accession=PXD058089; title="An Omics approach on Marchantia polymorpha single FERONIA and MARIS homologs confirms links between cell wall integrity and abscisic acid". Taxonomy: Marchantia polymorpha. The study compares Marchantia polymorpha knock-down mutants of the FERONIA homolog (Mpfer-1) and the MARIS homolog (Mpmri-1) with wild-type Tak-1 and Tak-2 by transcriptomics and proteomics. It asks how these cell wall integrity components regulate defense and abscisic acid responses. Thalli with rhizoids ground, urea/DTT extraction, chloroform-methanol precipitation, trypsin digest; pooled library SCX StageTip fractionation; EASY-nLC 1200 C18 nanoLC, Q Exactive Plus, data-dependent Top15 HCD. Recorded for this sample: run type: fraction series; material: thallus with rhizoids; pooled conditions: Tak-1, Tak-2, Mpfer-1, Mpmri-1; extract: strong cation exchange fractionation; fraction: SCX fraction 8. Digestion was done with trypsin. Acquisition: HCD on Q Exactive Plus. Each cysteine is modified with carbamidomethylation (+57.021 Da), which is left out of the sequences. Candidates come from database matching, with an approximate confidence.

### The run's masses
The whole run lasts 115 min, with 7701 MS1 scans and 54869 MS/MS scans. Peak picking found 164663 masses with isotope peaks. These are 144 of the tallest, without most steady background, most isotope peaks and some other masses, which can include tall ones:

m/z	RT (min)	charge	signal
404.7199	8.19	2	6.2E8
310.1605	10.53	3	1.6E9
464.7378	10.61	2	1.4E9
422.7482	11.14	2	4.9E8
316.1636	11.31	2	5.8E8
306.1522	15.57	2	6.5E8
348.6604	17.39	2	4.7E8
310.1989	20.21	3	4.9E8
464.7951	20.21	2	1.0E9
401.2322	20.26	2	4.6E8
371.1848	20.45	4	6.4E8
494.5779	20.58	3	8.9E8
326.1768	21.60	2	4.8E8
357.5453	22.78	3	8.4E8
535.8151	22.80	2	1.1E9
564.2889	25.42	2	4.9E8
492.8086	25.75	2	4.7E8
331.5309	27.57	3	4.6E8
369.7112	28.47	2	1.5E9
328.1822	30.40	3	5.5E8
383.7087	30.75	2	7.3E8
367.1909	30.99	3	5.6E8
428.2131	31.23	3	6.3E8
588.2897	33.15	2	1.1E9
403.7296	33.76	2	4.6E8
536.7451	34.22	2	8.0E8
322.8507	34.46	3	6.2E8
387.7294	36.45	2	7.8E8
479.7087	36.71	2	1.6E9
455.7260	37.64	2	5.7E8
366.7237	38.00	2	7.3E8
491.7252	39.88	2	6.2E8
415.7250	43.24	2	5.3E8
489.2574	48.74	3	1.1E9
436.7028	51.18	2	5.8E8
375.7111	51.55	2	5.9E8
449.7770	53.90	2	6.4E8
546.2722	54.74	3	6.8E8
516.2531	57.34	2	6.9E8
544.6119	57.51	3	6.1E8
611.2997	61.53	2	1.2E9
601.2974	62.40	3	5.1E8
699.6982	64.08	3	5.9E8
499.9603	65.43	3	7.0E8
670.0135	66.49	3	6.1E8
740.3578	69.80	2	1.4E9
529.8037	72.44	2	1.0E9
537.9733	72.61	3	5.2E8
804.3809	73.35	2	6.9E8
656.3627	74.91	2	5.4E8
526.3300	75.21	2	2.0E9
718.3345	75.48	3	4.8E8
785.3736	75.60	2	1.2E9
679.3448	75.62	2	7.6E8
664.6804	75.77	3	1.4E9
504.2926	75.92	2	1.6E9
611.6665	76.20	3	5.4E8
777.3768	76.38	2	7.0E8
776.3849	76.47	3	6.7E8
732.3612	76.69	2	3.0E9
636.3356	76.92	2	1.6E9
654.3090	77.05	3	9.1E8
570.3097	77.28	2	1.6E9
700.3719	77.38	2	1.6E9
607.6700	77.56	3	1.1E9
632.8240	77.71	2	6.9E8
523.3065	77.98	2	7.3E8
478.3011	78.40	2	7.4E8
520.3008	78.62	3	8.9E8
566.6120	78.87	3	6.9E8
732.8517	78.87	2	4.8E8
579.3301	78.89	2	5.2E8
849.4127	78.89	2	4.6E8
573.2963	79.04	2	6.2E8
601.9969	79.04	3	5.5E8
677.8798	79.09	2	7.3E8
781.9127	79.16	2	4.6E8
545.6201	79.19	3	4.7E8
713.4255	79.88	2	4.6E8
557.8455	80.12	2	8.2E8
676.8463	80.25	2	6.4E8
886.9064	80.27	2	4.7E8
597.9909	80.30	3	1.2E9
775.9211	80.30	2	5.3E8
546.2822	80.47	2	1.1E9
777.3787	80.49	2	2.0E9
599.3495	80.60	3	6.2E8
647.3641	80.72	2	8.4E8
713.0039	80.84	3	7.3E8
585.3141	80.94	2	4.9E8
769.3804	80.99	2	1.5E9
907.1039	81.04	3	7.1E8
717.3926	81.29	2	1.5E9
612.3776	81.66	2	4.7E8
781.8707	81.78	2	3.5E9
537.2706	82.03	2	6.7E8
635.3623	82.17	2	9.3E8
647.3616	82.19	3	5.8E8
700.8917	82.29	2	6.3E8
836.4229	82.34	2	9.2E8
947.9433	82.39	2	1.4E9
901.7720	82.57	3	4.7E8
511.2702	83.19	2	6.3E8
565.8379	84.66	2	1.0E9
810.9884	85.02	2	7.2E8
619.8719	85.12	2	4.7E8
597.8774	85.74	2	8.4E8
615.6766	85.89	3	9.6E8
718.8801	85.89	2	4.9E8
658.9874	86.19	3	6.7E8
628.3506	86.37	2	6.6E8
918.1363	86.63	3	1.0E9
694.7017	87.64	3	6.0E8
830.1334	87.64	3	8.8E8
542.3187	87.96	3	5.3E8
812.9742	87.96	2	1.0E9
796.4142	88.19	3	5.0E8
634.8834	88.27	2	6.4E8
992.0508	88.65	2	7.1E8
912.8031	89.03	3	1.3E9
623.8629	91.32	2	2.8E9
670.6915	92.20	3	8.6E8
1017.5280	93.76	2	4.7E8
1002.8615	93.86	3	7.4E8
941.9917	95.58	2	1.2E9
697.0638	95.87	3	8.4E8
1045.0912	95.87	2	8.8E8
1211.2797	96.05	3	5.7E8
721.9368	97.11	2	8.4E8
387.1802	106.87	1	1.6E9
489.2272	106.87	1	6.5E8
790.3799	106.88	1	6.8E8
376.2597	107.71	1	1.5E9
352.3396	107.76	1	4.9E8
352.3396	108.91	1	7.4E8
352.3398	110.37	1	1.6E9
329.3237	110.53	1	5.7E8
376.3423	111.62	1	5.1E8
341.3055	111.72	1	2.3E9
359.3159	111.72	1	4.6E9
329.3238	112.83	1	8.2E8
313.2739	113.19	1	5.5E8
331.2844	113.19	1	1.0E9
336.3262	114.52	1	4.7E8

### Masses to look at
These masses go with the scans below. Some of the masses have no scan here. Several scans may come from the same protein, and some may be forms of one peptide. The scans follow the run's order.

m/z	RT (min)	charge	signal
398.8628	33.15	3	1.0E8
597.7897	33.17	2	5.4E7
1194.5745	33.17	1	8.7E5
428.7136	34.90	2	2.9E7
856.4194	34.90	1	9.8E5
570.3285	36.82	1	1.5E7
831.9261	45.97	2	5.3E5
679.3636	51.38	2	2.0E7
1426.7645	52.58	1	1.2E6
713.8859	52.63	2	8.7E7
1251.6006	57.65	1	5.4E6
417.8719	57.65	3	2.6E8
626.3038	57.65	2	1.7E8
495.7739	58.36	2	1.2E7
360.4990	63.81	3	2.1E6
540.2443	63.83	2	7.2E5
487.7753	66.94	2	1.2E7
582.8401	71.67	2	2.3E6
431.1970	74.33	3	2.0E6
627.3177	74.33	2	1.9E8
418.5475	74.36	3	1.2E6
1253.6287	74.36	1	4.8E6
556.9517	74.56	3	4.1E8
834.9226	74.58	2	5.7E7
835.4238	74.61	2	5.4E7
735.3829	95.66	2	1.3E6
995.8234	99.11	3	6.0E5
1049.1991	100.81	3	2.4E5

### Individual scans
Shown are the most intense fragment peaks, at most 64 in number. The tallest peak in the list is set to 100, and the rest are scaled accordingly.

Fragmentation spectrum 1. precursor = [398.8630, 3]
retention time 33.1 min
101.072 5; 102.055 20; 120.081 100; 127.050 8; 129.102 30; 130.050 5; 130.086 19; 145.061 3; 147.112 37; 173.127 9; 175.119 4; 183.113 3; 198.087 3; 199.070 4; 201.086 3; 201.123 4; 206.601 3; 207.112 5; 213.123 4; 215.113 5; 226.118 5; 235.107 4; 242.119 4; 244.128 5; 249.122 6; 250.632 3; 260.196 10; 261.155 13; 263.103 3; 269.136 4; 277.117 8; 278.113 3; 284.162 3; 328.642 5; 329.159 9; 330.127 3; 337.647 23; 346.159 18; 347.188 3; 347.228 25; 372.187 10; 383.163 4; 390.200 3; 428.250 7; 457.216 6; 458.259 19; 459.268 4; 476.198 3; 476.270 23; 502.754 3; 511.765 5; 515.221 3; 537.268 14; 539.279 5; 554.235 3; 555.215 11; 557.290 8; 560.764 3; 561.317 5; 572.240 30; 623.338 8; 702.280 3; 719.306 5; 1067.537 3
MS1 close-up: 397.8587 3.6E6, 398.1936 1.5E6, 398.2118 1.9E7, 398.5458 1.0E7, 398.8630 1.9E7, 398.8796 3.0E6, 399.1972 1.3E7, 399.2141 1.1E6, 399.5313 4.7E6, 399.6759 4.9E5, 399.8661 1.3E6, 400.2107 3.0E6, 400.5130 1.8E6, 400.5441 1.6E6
Fragment ions: y1+ (147.112), y2+ (260.196), y3+ (347.228), y4+ (476.270), y5+ (623.338), y8++ (511.765), b3+ (329.159), b4+ (457.216), b5+ (572.240), b6+ (719.306), y1-H2O+ (129.102), y1-NH3+ (130.086), y4-H2O+ (458.259), y9-NH3++ (560.764), b5-H2O+ (554.235), b5-NH3+ (555.215), b5-NH3++ (278.113), b6-NH3+ (702.280), a2+ (145.061), SL-CO internal (173.127), SL-H2O internal (183.113), SL internal (201.123), DF-CO internal (235.107), FE-CO internal (249.122), DF internal (263.103), FE internal (277.117), DRQD internal (515.221), imm. Q (101.072), imm. E (102.055), imm. F (120.081)
First choice: GDRQDFESLK
Match confidence: firm, 99%
Other candidates: none

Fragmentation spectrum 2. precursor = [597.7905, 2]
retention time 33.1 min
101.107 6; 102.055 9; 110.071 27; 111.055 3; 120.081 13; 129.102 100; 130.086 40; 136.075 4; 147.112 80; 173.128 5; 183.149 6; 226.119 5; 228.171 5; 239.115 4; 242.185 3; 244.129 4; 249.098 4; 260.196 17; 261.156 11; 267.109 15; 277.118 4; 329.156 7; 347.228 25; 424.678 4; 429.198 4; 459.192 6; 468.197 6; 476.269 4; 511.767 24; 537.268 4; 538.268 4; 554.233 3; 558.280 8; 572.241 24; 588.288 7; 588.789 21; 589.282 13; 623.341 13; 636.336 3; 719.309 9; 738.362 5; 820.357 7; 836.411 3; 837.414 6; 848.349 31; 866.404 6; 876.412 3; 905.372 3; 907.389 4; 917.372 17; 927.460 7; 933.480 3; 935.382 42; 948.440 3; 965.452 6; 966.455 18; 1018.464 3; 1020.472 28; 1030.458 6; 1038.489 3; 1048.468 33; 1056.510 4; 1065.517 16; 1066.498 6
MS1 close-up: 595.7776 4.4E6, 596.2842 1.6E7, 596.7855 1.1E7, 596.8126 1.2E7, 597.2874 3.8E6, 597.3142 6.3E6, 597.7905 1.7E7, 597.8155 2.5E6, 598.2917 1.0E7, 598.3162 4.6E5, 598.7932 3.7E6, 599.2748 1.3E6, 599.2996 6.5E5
Same neutral mass as scan 1, in a different charge state and at about the same time. Shared peaks include scan 1's b5+, b6+, y1+, y2+, y3+, y4+, y5+ and y8++.
Fragment ions: y1+ (147.112), y2+ (260.196), y3+ (347.228), y4+ (476.269), y5+ (623.341), y6+ (738.362), y8++ (511.767), b3+ (329.156), b5+ (572.241), b6+ (719.309), b7+ (848.349), b7++ (424.678), b8+ (935.382), b8++ (468.197), b9+ (1048.468), y1-H2O+ (129.102), y1-NH3+ (130.086), y2-H2O+ (242.185), b5-H2O+ (554.233), b8-H2O+ (917.372), b8-H2O++ (459.192), b9-H2O+ (1030.458), a7+ (820.357), a8+ (907.389), a9+ (1020.472), precursor-H2O++ (588.789), precursor-NH3++ (589.282), FE internal (277.118), imm. K (101.107), imm. E (102.055), imm. F (120.081)
First choice: GDRQDFESLK
Match confidence: firm, 99%
Other candidates: none
Probably mixed in: KVEAEVFENK, 2+, precursor 596.81. Ions: b2+ (228.171), y2+ (261.156), y4+ (537.268), y5+ (636.336), y7+ (836.411), y8+ (965.452)

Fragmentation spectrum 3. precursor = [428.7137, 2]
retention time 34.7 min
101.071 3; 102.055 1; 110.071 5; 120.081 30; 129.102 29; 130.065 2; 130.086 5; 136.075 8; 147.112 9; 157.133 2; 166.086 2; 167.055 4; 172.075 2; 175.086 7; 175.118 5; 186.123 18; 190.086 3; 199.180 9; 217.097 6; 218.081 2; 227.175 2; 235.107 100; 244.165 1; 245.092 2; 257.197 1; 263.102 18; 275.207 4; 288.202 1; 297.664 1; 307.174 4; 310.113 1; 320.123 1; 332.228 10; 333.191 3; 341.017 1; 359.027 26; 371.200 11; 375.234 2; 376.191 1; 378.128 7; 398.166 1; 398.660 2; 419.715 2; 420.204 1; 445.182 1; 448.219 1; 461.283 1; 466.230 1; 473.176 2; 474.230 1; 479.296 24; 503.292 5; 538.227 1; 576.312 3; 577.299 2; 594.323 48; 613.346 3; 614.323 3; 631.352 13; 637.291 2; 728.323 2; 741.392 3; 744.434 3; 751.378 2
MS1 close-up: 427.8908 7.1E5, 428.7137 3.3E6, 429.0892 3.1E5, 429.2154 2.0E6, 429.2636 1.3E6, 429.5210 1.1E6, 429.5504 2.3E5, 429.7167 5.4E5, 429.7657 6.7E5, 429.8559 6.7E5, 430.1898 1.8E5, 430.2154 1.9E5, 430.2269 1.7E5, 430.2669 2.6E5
Fragment ions: y1+ (147.112), y2+ (275.207), y3+ (332.228), y4+ (479.296), y5+ (594.323), y5++ (297.664), y6+ (741.392), y6++ (371.200), b2+ (263.102), b3+ (378.128), y1-H2O+ (129.102), y1-NH3+ (130.086), y2-H2O+ (257.197), y4-H2O+ (461.283), y5-H2O+ (576.312), y5-NH3+ (577.299), b2-H2O+ (245.092), a2+ (235.107), GK internal (186.123), DFG internal (320.123), FGK internal (333.191), DFGK internal (448.219), imm. F (120.081)
First choice: DFDFGKK
Match confidence: firm, 99%
Other candidates: none

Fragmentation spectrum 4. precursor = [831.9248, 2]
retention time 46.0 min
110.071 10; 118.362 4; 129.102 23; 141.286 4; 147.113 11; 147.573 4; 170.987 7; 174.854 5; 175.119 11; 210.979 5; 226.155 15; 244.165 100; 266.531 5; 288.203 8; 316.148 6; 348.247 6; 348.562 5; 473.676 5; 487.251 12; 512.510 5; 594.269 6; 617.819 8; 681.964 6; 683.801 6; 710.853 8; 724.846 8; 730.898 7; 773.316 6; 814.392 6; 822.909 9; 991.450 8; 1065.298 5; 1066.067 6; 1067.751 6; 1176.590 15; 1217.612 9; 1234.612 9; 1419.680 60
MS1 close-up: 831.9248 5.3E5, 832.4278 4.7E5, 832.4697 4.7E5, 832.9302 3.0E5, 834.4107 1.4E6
Fragment ions: y1+ (147.113), y2+ (244.165), y5+ (487.251), y11+ (1234.612), y11++ (617.819), y13++ (730.898), b3+ (316.148), b10+ (1176.590), b13+ (1419.680), y1-H2O+ (129.102), y2-H2O+ (226.155), precursor-H2O++ (822.909), imm. H (110.071)
First choice: SDLLPHREIDAGDPK
Match confidence: good, 90%
Other candidates: none

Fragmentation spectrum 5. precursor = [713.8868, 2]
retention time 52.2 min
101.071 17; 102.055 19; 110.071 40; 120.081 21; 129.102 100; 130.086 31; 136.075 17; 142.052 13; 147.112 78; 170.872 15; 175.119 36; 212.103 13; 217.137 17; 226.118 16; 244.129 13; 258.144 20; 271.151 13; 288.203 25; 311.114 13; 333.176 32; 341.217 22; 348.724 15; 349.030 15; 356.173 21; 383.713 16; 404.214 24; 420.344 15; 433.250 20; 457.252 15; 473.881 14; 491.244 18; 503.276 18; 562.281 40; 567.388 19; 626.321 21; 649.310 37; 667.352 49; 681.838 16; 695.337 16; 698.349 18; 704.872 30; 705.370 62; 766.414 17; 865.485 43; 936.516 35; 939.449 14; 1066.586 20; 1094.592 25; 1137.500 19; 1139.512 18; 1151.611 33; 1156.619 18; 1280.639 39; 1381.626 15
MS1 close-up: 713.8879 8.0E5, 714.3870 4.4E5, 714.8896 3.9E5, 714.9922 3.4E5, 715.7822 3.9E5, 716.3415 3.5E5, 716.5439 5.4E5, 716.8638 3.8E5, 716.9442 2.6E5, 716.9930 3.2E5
Fragment ions: y1+ (147.112), y3+ (333.176), y4+ (404.214), y5+ (491.244), y6+ (562.281), y12+ (1156.619), b2+ (271.151), b6+ (667.352), b7+ (766.414), b7++ (383.713), b8+ (865.485), b8++ (433.250), b9+ (936.516), b11+ (1094.592), b12+ (1151.611), y1-H2O+ (129.102), y1-NH3+ (130.086), y2-H2O+ (258.144), b10-H2O++ (503.276), precursor-H2O++ (704.872), precursor-NH3++ (705.370), NP internal (212.103), imm. E (102.055)
First choice: RNPALDVVASAGEK
Match confidence: firm, 99%
Other candidates: none

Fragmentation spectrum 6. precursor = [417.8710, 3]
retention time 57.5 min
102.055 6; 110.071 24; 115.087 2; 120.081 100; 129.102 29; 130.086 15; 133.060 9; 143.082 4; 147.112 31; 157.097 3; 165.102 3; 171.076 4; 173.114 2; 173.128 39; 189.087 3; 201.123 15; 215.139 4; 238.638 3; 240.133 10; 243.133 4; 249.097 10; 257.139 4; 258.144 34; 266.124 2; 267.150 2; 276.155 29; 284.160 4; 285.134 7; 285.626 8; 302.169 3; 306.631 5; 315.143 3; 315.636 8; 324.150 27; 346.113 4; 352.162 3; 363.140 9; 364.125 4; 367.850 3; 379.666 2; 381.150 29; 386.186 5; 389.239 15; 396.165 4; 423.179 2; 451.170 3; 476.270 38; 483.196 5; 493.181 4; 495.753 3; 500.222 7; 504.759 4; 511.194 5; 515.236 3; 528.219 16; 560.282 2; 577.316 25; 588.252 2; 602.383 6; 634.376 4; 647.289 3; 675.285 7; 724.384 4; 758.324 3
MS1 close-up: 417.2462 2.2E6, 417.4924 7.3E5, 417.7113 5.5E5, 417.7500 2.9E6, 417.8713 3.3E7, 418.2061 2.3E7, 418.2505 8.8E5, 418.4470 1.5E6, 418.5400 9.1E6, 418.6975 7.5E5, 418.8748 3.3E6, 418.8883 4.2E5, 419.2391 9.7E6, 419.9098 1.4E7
Fragment ions: y1+ (147.112), y2+ (276.155), y3+ (389.239), y4+ (476.270), y4++ (238.638), y5+ (577.316), y6+ (724.384), y8++ (504.759), b3+ (381.150), b4+ (528.219), b5+ (675.285), y1-H2O+ (129.102), y1-NH3+ (130.086), y2-H2O+ (258.144), y8-H2O++ (495.753), b3-H2O+ (363.140), b3-NH3+ (364.125), b4-NH3+ (511.194), b6-H2O+ (758.324), b6-H2O++ (379.666), b7-H2O++ (423.179), a4+ (500.222), a5+ (647.289), TS-H2O internal (171.076), SI-CO internal (173.128), TS internal (189.087), SI internal (201.123), IE-CO internal (215.139), IE internal (243.133), HF-CO internal (257.139), QH internal (266.124), TSI-H2O internal (284.160), HF internal (285.134), TSI internal (302.169), imm. E (102.055), imm. H (110.071), imm. F (120.081)
First choice: DQHFFTSIEK
Match confidence: firm, 99%
Other candidates: none

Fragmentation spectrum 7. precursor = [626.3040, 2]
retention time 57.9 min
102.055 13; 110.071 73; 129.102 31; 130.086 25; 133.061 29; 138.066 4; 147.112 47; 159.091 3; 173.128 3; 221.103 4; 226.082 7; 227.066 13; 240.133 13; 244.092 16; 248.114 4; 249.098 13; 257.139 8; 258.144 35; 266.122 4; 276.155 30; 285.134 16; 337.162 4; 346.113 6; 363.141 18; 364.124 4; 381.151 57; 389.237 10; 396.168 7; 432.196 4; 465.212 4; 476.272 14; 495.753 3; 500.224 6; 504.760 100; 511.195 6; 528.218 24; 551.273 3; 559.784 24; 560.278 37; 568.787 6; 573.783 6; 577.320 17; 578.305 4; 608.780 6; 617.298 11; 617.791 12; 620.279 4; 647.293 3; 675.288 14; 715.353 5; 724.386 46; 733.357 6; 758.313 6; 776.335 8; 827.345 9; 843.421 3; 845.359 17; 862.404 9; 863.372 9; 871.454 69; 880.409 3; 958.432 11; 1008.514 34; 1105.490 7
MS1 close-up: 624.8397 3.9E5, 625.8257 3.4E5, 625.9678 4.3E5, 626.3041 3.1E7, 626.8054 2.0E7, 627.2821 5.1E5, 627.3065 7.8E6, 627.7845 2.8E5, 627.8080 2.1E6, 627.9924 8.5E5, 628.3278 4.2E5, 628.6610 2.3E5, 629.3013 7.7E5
The same neutral mass as scan 6, in a different charge state and at about the same time. Recurring here: that scan's b5+, y1+, y2+, y3+, y4+, y5+, y6+ and y8++.
Fragment ions: y1+ (147.112), y2+ (276.155), y3+ (389.237), y4+ (476.272), y5+ (577.320), y6+ (724.386), y7+ (871.454), y8+ (1008.514), y8++ (504.760), y9++ (568.787), b2+ (244.092), b3+ (381.151), b4+ (528.218), b5+ (675.288), b6+ (776.335), b7+ (863.372), b9+ (1105.490), y1-H2O+ (129.102), y1-NH3+ (130.086), y2-H2O+ (258.144), y8-H2O++ (495.753), y9-H2O++ (559.784), y9-NH3++ (560.278), b2-H2O+ (226.082), b2-NH3+ (227.066), b3-H2O+ (363.141), b3-NH3+ (364.124), b4-NH3+ (511.195), b7-H2O+ (845.359), b8-H2O+ (958.432), a4+ (500.224), a5+ (647.293), precursor-H2O++ (617.298), precursor-NH3++ (617.791), HF-CO internal (257.139), QH internal (266.122), HF internal (285.134), imm. E (102.055), imm. H (110.071)
First choice: DQHFFTSIEK
Match confidence: firm, 99%
Other candidates: none

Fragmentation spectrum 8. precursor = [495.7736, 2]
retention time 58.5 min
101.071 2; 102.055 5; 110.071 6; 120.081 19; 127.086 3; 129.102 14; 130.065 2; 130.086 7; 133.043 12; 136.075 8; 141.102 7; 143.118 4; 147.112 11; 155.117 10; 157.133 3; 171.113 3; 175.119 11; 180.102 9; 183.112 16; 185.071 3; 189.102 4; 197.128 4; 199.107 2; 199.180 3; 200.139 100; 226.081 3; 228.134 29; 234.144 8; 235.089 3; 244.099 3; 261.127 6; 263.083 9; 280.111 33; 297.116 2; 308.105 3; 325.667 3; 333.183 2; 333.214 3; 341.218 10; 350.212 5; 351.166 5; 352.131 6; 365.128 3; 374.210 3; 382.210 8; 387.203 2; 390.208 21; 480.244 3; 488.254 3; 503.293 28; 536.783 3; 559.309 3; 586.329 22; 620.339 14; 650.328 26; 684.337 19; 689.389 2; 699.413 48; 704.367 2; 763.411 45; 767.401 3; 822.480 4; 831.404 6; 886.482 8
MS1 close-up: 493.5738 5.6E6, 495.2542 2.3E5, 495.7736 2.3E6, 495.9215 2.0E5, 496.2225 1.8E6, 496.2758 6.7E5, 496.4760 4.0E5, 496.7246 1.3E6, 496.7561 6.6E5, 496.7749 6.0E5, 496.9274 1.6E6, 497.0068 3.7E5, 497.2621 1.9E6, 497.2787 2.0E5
Fragment ions: y1+ (175.119), y3+ (333.183), y4+ (390.208), y5+ (503.293), y6+ (650.328), y6++ (325.667), y7+ (763.411), y7++ (382.210), b2+ (228.134), b3+ (341.218), b4+ (488.254), y6-CH4SO+ (586.329), y7-CH4SO+ (699.413), y7-CH4SO++ (350.212), a2+ (200.139), LG-CO internal (143.118), LG internal (171.113), LM(ox) internal (261.127), ILM(ox) internal (374.210)
First choice: NILM(ox)LGGTR
Match confidence: firm, 99%
Other candidates: none
Probably mixed in: CFGFM(ox)VSK, 2+, precursor 496.22. Ions: y1+ (147.112), y2+ (234.144), b2+ (308.105), y3+ (333.214), b3+ (365.128), y4+ (480.244), y6+ (684.337), y7+ (831.404)

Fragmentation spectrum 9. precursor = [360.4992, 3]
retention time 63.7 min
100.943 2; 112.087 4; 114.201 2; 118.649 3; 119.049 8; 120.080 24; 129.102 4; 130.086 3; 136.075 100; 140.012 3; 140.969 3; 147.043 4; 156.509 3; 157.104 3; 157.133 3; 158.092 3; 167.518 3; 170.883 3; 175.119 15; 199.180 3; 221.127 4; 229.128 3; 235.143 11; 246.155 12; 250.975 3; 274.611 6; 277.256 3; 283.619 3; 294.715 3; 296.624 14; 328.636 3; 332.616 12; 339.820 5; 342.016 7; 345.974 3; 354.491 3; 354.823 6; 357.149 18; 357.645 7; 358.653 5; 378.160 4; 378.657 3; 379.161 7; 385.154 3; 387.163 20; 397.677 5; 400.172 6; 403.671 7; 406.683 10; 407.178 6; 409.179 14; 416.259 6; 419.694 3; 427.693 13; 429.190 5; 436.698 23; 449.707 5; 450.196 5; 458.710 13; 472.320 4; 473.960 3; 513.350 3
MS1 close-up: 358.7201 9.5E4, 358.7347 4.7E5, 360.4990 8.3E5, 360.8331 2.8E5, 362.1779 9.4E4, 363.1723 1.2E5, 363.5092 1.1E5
Fragment ions: y1+ (175.119), y2+ (246.155), y4+ (416.259), y6++ (358.653), y7++ (409.179), y8++ (458.710), y1-NH3+ (158.092), y2-NH3+ (229.128), y7-H2O++ (400.172), y8-H2O++ (449.707), y8-NH3++ (450.196), a2+ (235.143), precursor-H2O+++ (354.491), precursor-NH3+++ (354.823), imm. R-NH3 (112.087), imm. F (120.080), imm. Y (136.075)
First choice: YVTFDGIAR with a calcium ion in place of two protons (+37.947 Da) (unlocalised)
Match confidence: good, 90%
Other candidates: none

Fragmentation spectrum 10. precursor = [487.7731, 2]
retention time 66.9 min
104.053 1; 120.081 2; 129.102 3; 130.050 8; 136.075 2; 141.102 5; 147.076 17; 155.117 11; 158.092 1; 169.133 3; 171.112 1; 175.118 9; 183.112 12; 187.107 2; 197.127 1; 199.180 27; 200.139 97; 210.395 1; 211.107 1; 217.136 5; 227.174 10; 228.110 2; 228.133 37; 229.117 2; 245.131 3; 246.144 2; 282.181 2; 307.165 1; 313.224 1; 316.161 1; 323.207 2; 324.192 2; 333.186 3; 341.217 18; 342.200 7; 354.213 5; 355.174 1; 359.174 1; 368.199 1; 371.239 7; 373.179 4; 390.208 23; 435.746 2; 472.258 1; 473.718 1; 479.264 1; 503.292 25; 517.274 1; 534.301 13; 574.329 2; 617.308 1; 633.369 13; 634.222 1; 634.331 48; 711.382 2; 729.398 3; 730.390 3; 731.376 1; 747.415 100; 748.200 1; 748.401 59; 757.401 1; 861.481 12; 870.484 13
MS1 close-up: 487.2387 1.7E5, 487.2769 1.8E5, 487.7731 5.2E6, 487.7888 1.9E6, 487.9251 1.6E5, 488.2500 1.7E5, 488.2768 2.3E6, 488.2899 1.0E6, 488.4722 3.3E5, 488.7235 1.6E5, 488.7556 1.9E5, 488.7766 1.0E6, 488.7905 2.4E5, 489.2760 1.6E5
Relative to scan 8, the neutral mass is about 16.00 Da lighter. Shared peaks include that scan's b2+, b3+, y1+, y3+, y4+ and y5+. Shifted by that mass: scan 8's b4+ to 472.258, y6+ to 634.331, y7+ to 747.415.
Fragment ions: y1+ (175.118), y3+ (333.186), y4+ (390.208), y5+ (503.292), y6+ (634.331), y7+ (747.415), b2+ (228.133), b3+ (341.217), b4+ (472.258), y1-NH3+ (158.092), y3-NH3+ (316.161), y4-NH3+ (373.179), y6-NH3+ (617.308), y7-H2O+ (729.398), y7-NH3+ (730.390), b2-NH3+ (211.107), b3-H2O+ (323.207), b3-NH3+ (324.192), a2+ (200.139), a3+ (313.224), precursor-NH3++ (479.264), LG internal (171.112), IL-CO internal (199.180), LM-CO internal (217.136), IL internal (227.174), LM internal (245.131), MLGG internal (359.174), imm. M (104.053)
First choice: NILMLGGTR
Match confidence: good, 90%
Other candidates: none

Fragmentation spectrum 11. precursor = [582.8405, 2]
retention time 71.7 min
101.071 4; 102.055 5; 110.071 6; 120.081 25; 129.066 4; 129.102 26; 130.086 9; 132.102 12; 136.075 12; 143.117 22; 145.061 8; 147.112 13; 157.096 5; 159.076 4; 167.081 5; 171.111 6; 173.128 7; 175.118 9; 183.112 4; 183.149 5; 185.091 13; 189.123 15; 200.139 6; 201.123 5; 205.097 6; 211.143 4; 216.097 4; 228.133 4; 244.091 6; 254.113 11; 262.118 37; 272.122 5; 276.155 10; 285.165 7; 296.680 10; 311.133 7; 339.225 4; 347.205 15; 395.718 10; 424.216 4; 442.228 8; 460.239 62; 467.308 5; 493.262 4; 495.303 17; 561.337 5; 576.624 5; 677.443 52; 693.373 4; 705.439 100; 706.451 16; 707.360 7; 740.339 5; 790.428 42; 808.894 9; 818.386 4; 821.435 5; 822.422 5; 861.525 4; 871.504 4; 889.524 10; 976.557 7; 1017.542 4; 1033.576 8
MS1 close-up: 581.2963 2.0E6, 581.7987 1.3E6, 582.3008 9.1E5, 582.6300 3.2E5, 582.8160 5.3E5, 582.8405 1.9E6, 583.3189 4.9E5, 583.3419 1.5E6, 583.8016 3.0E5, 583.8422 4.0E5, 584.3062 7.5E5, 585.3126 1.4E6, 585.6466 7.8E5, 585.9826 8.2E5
Fragment ions: y1+ (132.102), y2+ (189.123), y3+ (276.155), y5+ (460.239), b2+ (129.066), b3+ (285.165), b5+ (495.303), b6++ (296.680), b7+ (705.439), b9+ (889.524), b10+ (976.557), b11+ (1033.576), y2-H2O+ (171.111), y5-H2O+ (442.228), a2+ (101.071), a5+ (467.308), a7+ (677.443), a9+ (861.525), PSS-H2O internal (254.113), PSS internal (272.122)
First choice: AGRPIPIPSSGL
Match confidence: firm, 99%
Other candidates: none

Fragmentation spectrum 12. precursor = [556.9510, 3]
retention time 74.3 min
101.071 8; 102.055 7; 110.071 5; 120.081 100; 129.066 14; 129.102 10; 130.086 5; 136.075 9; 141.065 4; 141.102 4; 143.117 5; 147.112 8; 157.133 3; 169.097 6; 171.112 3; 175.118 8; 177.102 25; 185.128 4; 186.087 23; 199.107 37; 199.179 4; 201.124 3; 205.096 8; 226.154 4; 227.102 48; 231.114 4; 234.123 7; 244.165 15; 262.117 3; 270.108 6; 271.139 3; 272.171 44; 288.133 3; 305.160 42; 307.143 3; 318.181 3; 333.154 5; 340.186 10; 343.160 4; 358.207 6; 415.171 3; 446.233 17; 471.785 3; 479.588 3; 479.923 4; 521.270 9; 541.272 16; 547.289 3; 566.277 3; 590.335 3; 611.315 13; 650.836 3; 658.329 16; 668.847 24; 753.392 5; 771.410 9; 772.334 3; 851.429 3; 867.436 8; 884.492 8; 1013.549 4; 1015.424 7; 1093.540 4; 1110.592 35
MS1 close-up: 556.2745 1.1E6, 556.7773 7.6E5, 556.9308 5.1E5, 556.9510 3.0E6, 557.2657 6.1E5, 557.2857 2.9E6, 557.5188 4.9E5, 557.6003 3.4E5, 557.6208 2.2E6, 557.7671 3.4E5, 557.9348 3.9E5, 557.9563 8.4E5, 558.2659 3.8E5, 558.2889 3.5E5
Fragment ions: y1+ (147.112), y2+ (244.165), y3+ (358.207), y4+ (521.270), y5+ (658.329), y6+ (771.410), y7+ (884.492), y9+ (1110.592), y11++ (668.847), b2+ (129.066), b3+ (186.087), b4+ (333.154), y1-H2O+ (129.102), y1-NH3+ (130.086), y2-H2O+ (226.154), y9-NH3++ (547.289), y10-H2O++ (611.315), a2+ (101.071), a4+ (305.160), GF-CO internal (177.102), PE-CO internal (199.107), GF internal (205.096), PE internal (227.102), GGF internal (262.117), PEL internal (340.186), HYN internal (415.171), PEPEL internal (566.277), PELIHY internal (753.392), imm. E (102.055), imm. H (110.071), imm. F (120.081), imm. Y (136.075)
First choice: AGGFPEPELIHYNPK
Match confidence: firm, 99%
Other candidates: none

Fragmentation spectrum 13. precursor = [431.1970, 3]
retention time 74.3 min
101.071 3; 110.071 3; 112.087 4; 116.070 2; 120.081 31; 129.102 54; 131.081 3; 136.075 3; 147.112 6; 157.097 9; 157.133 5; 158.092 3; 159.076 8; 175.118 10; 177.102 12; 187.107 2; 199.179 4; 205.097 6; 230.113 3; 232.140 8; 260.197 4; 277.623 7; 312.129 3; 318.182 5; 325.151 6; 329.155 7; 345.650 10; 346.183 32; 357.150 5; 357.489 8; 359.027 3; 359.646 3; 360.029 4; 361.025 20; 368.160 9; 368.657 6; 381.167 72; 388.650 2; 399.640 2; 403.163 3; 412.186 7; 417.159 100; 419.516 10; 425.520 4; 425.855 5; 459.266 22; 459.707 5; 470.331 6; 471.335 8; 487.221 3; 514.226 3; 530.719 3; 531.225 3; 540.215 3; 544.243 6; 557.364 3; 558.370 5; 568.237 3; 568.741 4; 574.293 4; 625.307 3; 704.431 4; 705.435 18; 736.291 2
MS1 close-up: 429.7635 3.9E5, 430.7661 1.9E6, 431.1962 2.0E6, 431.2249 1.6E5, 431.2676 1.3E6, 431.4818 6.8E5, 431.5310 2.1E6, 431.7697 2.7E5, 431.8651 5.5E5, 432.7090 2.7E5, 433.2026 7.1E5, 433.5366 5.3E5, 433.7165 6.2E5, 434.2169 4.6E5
Fragment ions: y1+ (175.118), y2+ (232.140), y3+ (346.183), y4+ (459.266), y8++ (487.221), y8+++ (325.151), y9++ (544.243), y10+++ (412.186), b2+ (205.097), y1-NH3+ (158.092), y3-NH3+ (329.155), a2+ (177.102), precursor-NH3+++ (425.520), imm. R-NH3 (112.087), imm. F (120.081), imm. Y (136.075), precursor-NH3+++ 13C (425.855)
First choice: GFNVVYDINGR plus a calcium ion in place of two protons (+37.947 Da), site not determined
Match confidence: good, 90%
Other candidates: none

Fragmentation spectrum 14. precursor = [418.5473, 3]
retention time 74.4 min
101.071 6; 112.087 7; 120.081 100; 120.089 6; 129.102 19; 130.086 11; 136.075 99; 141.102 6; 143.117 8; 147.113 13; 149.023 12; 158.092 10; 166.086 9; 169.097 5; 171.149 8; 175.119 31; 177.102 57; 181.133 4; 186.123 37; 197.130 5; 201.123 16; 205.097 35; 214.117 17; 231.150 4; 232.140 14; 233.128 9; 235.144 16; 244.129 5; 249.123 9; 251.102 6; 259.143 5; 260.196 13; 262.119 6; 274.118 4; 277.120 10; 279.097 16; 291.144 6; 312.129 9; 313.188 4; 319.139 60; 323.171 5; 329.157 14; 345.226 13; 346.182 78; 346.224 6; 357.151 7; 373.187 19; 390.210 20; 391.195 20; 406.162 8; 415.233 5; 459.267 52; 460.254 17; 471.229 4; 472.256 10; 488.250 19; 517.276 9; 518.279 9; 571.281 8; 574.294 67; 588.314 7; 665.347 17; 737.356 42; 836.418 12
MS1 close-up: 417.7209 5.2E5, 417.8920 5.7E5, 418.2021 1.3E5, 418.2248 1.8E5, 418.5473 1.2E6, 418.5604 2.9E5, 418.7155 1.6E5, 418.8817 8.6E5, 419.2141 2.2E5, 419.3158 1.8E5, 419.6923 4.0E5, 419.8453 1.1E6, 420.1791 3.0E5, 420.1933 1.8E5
Compared with scan 13, the neutral mass is about 37.95 Da lighter. Shared peaks include that scan's b2+, y1+, y2+, y3+ and y4+.
Fragment ions: y1+ (175.119), y2+ (232.140), y3+ (346.182), y4+ (459.267), y5+ (574.294), y6+ (737.356), y7+ (836.418), b2+ (205.097), b3+ (319.139), b5+ (517.276), y1-NH3+ (158.092), y3-NH3+ (329.157), a2+ (177.102), a3+ (291.144), NV-CO internal (186.123), NV internal (214.117), YD-CO internal (251.102), FN internal (262.119), YD internal (279.097), NVV internal (313.188), FNVV internal (460.254), imm. R-NH3 (112.087), imm. F (120.081), imm. Y (136.075)
First choice: GFNVVYDINGR
Match confidence: firm, 99%
Other candidates: none

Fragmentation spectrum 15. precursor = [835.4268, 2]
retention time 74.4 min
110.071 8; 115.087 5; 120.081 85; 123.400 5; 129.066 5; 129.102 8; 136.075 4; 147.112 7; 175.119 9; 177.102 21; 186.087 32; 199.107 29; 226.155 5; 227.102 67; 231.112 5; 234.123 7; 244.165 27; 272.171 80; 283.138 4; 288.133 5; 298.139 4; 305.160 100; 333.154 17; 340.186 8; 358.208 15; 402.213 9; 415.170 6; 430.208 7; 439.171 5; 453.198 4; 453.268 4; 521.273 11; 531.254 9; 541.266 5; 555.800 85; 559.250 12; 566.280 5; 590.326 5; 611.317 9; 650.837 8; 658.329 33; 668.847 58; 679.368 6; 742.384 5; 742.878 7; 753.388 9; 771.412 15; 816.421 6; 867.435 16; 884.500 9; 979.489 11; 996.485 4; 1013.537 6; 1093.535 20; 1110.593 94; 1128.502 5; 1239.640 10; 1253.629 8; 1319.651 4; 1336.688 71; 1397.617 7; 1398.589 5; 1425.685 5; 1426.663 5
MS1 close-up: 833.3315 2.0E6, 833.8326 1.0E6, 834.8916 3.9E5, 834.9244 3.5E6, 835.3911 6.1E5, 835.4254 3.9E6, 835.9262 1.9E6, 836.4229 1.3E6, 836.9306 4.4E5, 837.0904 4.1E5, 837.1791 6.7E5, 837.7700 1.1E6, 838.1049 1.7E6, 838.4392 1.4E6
Fragment ions: y1+ (147.112), y2+ (244.165), y3+ (358.208), y4+ (521.273), y5+ (658.329), y6+ (771.412), y7+ (884.500), y8+ (1013.537), y9+ (1110.593), y9++ (555.800), y10+ (1239.640), y11+ (1336.688), y11++ (668.847), y12++ (742.384), b2+ (129.066), b3+ (186.087), b4+ (333.154), b5+ (430.208), b6+ (559.250), b13+ (1425.685), y1-H2O+ (129.102), y2-H2O+ (226.155), y10-H2O++ (611.317), y11-NH3+ (1319.651), a4+ (305.160), a5+ (402.213), a6+ (531.254), PE-CO internal (199.107), PE internal (227.102), PEL internal (340.186), HYN internal (415.170), PEPE internal (453.198), PELI internal (453.268), PEPEL internal (566.280), PELIH internal (590.326), PEPELI internal (679.368), PELIHY internal (753.388), imm. H (110.071), imm. F (120.081), imm. Y (136.075)
First choice: AGGFPEPELIHYNPK as its M+1 isotope
Match confidence: firm, 99%
Other candidates: none

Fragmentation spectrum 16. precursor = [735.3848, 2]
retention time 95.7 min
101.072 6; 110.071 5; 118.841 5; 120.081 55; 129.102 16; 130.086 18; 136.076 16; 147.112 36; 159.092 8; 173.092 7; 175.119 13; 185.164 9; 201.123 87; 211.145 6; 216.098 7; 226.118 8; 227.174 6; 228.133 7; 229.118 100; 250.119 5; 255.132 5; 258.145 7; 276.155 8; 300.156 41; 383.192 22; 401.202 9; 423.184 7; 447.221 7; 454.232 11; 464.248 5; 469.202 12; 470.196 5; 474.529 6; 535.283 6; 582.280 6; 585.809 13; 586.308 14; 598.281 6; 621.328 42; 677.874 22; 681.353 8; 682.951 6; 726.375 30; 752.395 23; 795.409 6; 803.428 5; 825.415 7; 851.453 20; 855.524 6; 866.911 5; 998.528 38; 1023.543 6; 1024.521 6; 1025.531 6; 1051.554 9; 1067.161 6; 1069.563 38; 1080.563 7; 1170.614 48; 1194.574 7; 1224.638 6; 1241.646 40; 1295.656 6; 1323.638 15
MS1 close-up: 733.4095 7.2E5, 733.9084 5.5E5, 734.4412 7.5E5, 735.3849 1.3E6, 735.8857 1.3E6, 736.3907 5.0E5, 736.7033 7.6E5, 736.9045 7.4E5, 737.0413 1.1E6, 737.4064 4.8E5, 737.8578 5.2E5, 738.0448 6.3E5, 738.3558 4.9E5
Fragment ions: none made
First choice: none found

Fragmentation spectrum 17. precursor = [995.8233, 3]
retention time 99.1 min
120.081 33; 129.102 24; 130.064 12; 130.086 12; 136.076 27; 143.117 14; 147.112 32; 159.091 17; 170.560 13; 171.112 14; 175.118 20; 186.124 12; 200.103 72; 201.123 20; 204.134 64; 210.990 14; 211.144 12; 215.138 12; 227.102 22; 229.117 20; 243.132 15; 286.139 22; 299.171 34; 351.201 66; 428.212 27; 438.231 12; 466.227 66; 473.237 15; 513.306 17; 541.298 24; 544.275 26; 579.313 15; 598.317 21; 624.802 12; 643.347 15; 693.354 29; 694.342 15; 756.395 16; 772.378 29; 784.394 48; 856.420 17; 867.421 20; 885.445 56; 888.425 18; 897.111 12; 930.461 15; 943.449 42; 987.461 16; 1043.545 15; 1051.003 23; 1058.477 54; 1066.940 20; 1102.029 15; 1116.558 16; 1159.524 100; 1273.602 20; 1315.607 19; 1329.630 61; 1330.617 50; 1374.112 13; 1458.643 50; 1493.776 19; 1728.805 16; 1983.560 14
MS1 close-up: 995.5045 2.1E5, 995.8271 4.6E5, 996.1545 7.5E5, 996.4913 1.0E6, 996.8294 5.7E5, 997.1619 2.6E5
Fragment ions: y1+ (147.112), y2+ (204.134), y3+ (351.201), y4+ (466.227), y5+ (579.313), y6+ (693.354), y7+ (856.420), y8+ (943.449), y9+ (1058.477), y10+ (1159.524), y12+ (1329.630), y19++ (1051.003), b2+ (200.103), b3+ (299.171), b4+ (428.212), b5+ (541.298), b6+ (598.317), b7+ (784.394), b8+ (885.445), y1-H2O+ (129.102), y1-NH3+ (130.086), y2-H2O+ (186.124), LG-CO internal (143.117), LG internal (171.112), VE-CO internal (201.123), LT internal (215.138), PE internal (227.102), VE internal (229.117), EL internal (243.132), VEG internal (286.139), PEFGL internal (544.275), PEFGLV internal (643.347), imm. F (120.081), imm. Y (136.076), imm. W (159.091)
First choice: AQVELGWTPEFGLVEGLTDSYNLDFGK
Match confidence: firm, 99%
Other candidates: none

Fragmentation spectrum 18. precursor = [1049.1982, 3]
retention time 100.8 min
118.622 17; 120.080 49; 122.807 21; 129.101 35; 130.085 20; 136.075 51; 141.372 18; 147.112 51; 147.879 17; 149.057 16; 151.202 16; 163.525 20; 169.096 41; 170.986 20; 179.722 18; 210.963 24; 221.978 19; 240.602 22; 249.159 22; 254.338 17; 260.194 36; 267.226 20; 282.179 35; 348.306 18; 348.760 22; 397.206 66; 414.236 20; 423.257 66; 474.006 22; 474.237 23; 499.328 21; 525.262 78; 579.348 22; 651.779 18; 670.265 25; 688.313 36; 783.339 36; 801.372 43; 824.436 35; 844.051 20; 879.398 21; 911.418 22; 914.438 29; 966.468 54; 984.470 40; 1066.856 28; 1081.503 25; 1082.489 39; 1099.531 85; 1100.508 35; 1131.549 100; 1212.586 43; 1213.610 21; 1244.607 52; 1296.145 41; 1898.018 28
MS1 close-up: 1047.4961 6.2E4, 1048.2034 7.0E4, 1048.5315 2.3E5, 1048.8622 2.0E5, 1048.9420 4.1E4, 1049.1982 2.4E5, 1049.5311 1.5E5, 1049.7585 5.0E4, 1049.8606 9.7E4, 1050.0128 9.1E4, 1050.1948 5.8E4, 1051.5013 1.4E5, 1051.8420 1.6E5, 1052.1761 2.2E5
Fragment ions: y1+ (147.112), y2+ (260.194), y3+ (423.257), y5+ (579.348), y8+ (824.436), y9+ (984.470), y10+ (1131.549), y11+ (1244.607), y17++ (966.468), b8+ (801.372), b9+ (914.438), b11+ (1099.531), b12+ (1212.586), y1-H2O+ (129.101), y1-NH3+ (130.085), b7-H2O+ (670.265), b8-H2O+ (783.339), b11-H2O+ (1081.503), b11-NH3+ (1082.489), PA internal (169.096), AIP internal (282.179), PALD internal (397.206), PALDQ internal (525.262), imm. F (120.080), imm. Y (136.075)
First choice: EGTEAEAILNAIPALDQYIFCSSAGVYLK as its M+2 isotope
Match confidence: good, 90%
Other candidates: none

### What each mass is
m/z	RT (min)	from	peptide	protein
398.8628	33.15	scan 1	GDRQDFESLK	NAD-dependent epimerase/dehydratase domain-containing protein (A0A176WJZ0)
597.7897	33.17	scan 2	GDRQDFESLK	NAD-dependent epimerase/dehydratase domain-containing protein (A0A176WJZ0)
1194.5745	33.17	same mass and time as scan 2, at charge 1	GDRQDFESLK	NAD-dependent epimerase/dehydratase domain-containing protein (A0A176WJZ0)
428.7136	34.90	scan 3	DFDFGKK	NAD-dependent epimerase/dehydratase domain-containing protein (A0A176WJZ0)
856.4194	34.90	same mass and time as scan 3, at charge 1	DFDFGKK	NAD-dependent epimerase/dehydratase domain-containing protein (A0A176WJZ0)
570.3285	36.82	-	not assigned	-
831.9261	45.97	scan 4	SDLLPHREIDAGDPK	NAD-dependent epimerase/dehydratase domain-containing protein (A0A176WJZ0)
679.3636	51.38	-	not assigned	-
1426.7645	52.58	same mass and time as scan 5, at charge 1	RNPALDVVASAGEK	NAD-dependent epimerase/dehydratase domain-containing protein (A0A176WJZ0)
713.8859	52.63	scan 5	RNPALDVVASAGEK	NAD-dependent epimerase/dehydratase domain-containing protein (A0A176WJZ0)
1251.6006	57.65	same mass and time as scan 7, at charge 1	DQHFFTSIEK	NAD-dependent epimerase/dehydratase domain-containing protein (A0A176WJZ0)
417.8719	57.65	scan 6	DQHFFTSIEK	NAD-dependent epimerase/dehydratase domain-containing protein (A0A176WJZ0)
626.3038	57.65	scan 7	DQHFFTSIEK	NAD-dependent epimerase/dehydratase domain-containing protein (A0A176WJZ0)
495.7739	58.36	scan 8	NILM(ox)LGGTR	NAD-dependent epimerase/dehydratase domain-containing protein (A0A176WJZ0)
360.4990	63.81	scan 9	YVTFDGIAR + a calcium ion in place of two protons (+37.947 Da) (site open)	NAD-dependent epimerase/dehydratase domain-containing protein (A0A176WJZ0)
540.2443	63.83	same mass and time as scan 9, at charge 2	YVTFDGIAR with a calcium ion in place of two protons (+37.947 Da) (unlocalised)	NAD-dependent epimerase/dehydratase domain-containing protein (A0A176WJZ0)
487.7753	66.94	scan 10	NILMLGGTR	NAD-dependent epimerase/dehydratase domain-containing protein (A0A176WJZ0)
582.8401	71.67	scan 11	AGRPIPIPSSGL	NAD-dependent epimerase/dehydratase domain-containing protein (A0A176WJZ0)
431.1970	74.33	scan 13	GFNVVYDINGR with a calcium ion in place of two protons (+37.947 Da) (unlocalised)	NAD-dependent epimerase/dehydratase domain-containing protein (A0A176WJZ0)
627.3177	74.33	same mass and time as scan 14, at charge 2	GFNVVYDINGR	NAD-dependent epimerase/dehydratase domain-containing protein (A0A176WJZ0)
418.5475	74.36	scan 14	GFNVVYDINGR	NAD-dependent epimerase/dehydratase domain-containing protein (A0A176WJZ0)
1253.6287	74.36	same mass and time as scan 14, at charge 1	GFNVVYDINGR	NAD-dependent epimerase/dehydratase domain-containing protein (A0A176WJZ0)
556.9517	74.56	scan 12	AGGFPEPELIHYNPK	NAD-dependent epimerase/dehydratase domain-containing protein (A0A176WJZ0)
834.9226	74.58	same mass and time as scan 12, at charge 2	AGGFPEPELIHYNPK	NAD-dependent epimerase/dehydratase domain-containing protein (A0A176WJZ0)
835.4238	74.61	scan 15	AGGFPEPELIHYNPK as its M+1 isotope	NAD-dependent epimerase/dehydratase domain-containing protein (A0A176WJZ0)
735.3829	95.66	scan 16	not assigned	-
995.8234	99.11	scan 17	AQVELGWTPEFGLVEGLTDSYNLDFGK	NAD-dependent epimerase/dehydratase domain-containing protein (A0A176WJZ0)
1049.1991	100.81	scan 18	EGTEAEAILNAIPALDQYIFCSSAGVYLK as its M+2 isotope	NAD-dependent epimerase/dehydratase domain-containing protein (A0A176WJZ0)

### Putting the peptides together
- Scans 1, 2, 3, 4, 5, 6, 7, 8, 9, 10, 11, 12, 13, 14, 15, 17 and 18: 12 peptides of NAD-dependent epimerase/dehydratase domain-containing protein (AXG93_3822s1230, A0A176WJZ0). These scans cover residues 78-91, 93-101, 152-161, 168-222, 269-280, 316-324, 329-350 and 357-393 of its 420 residues.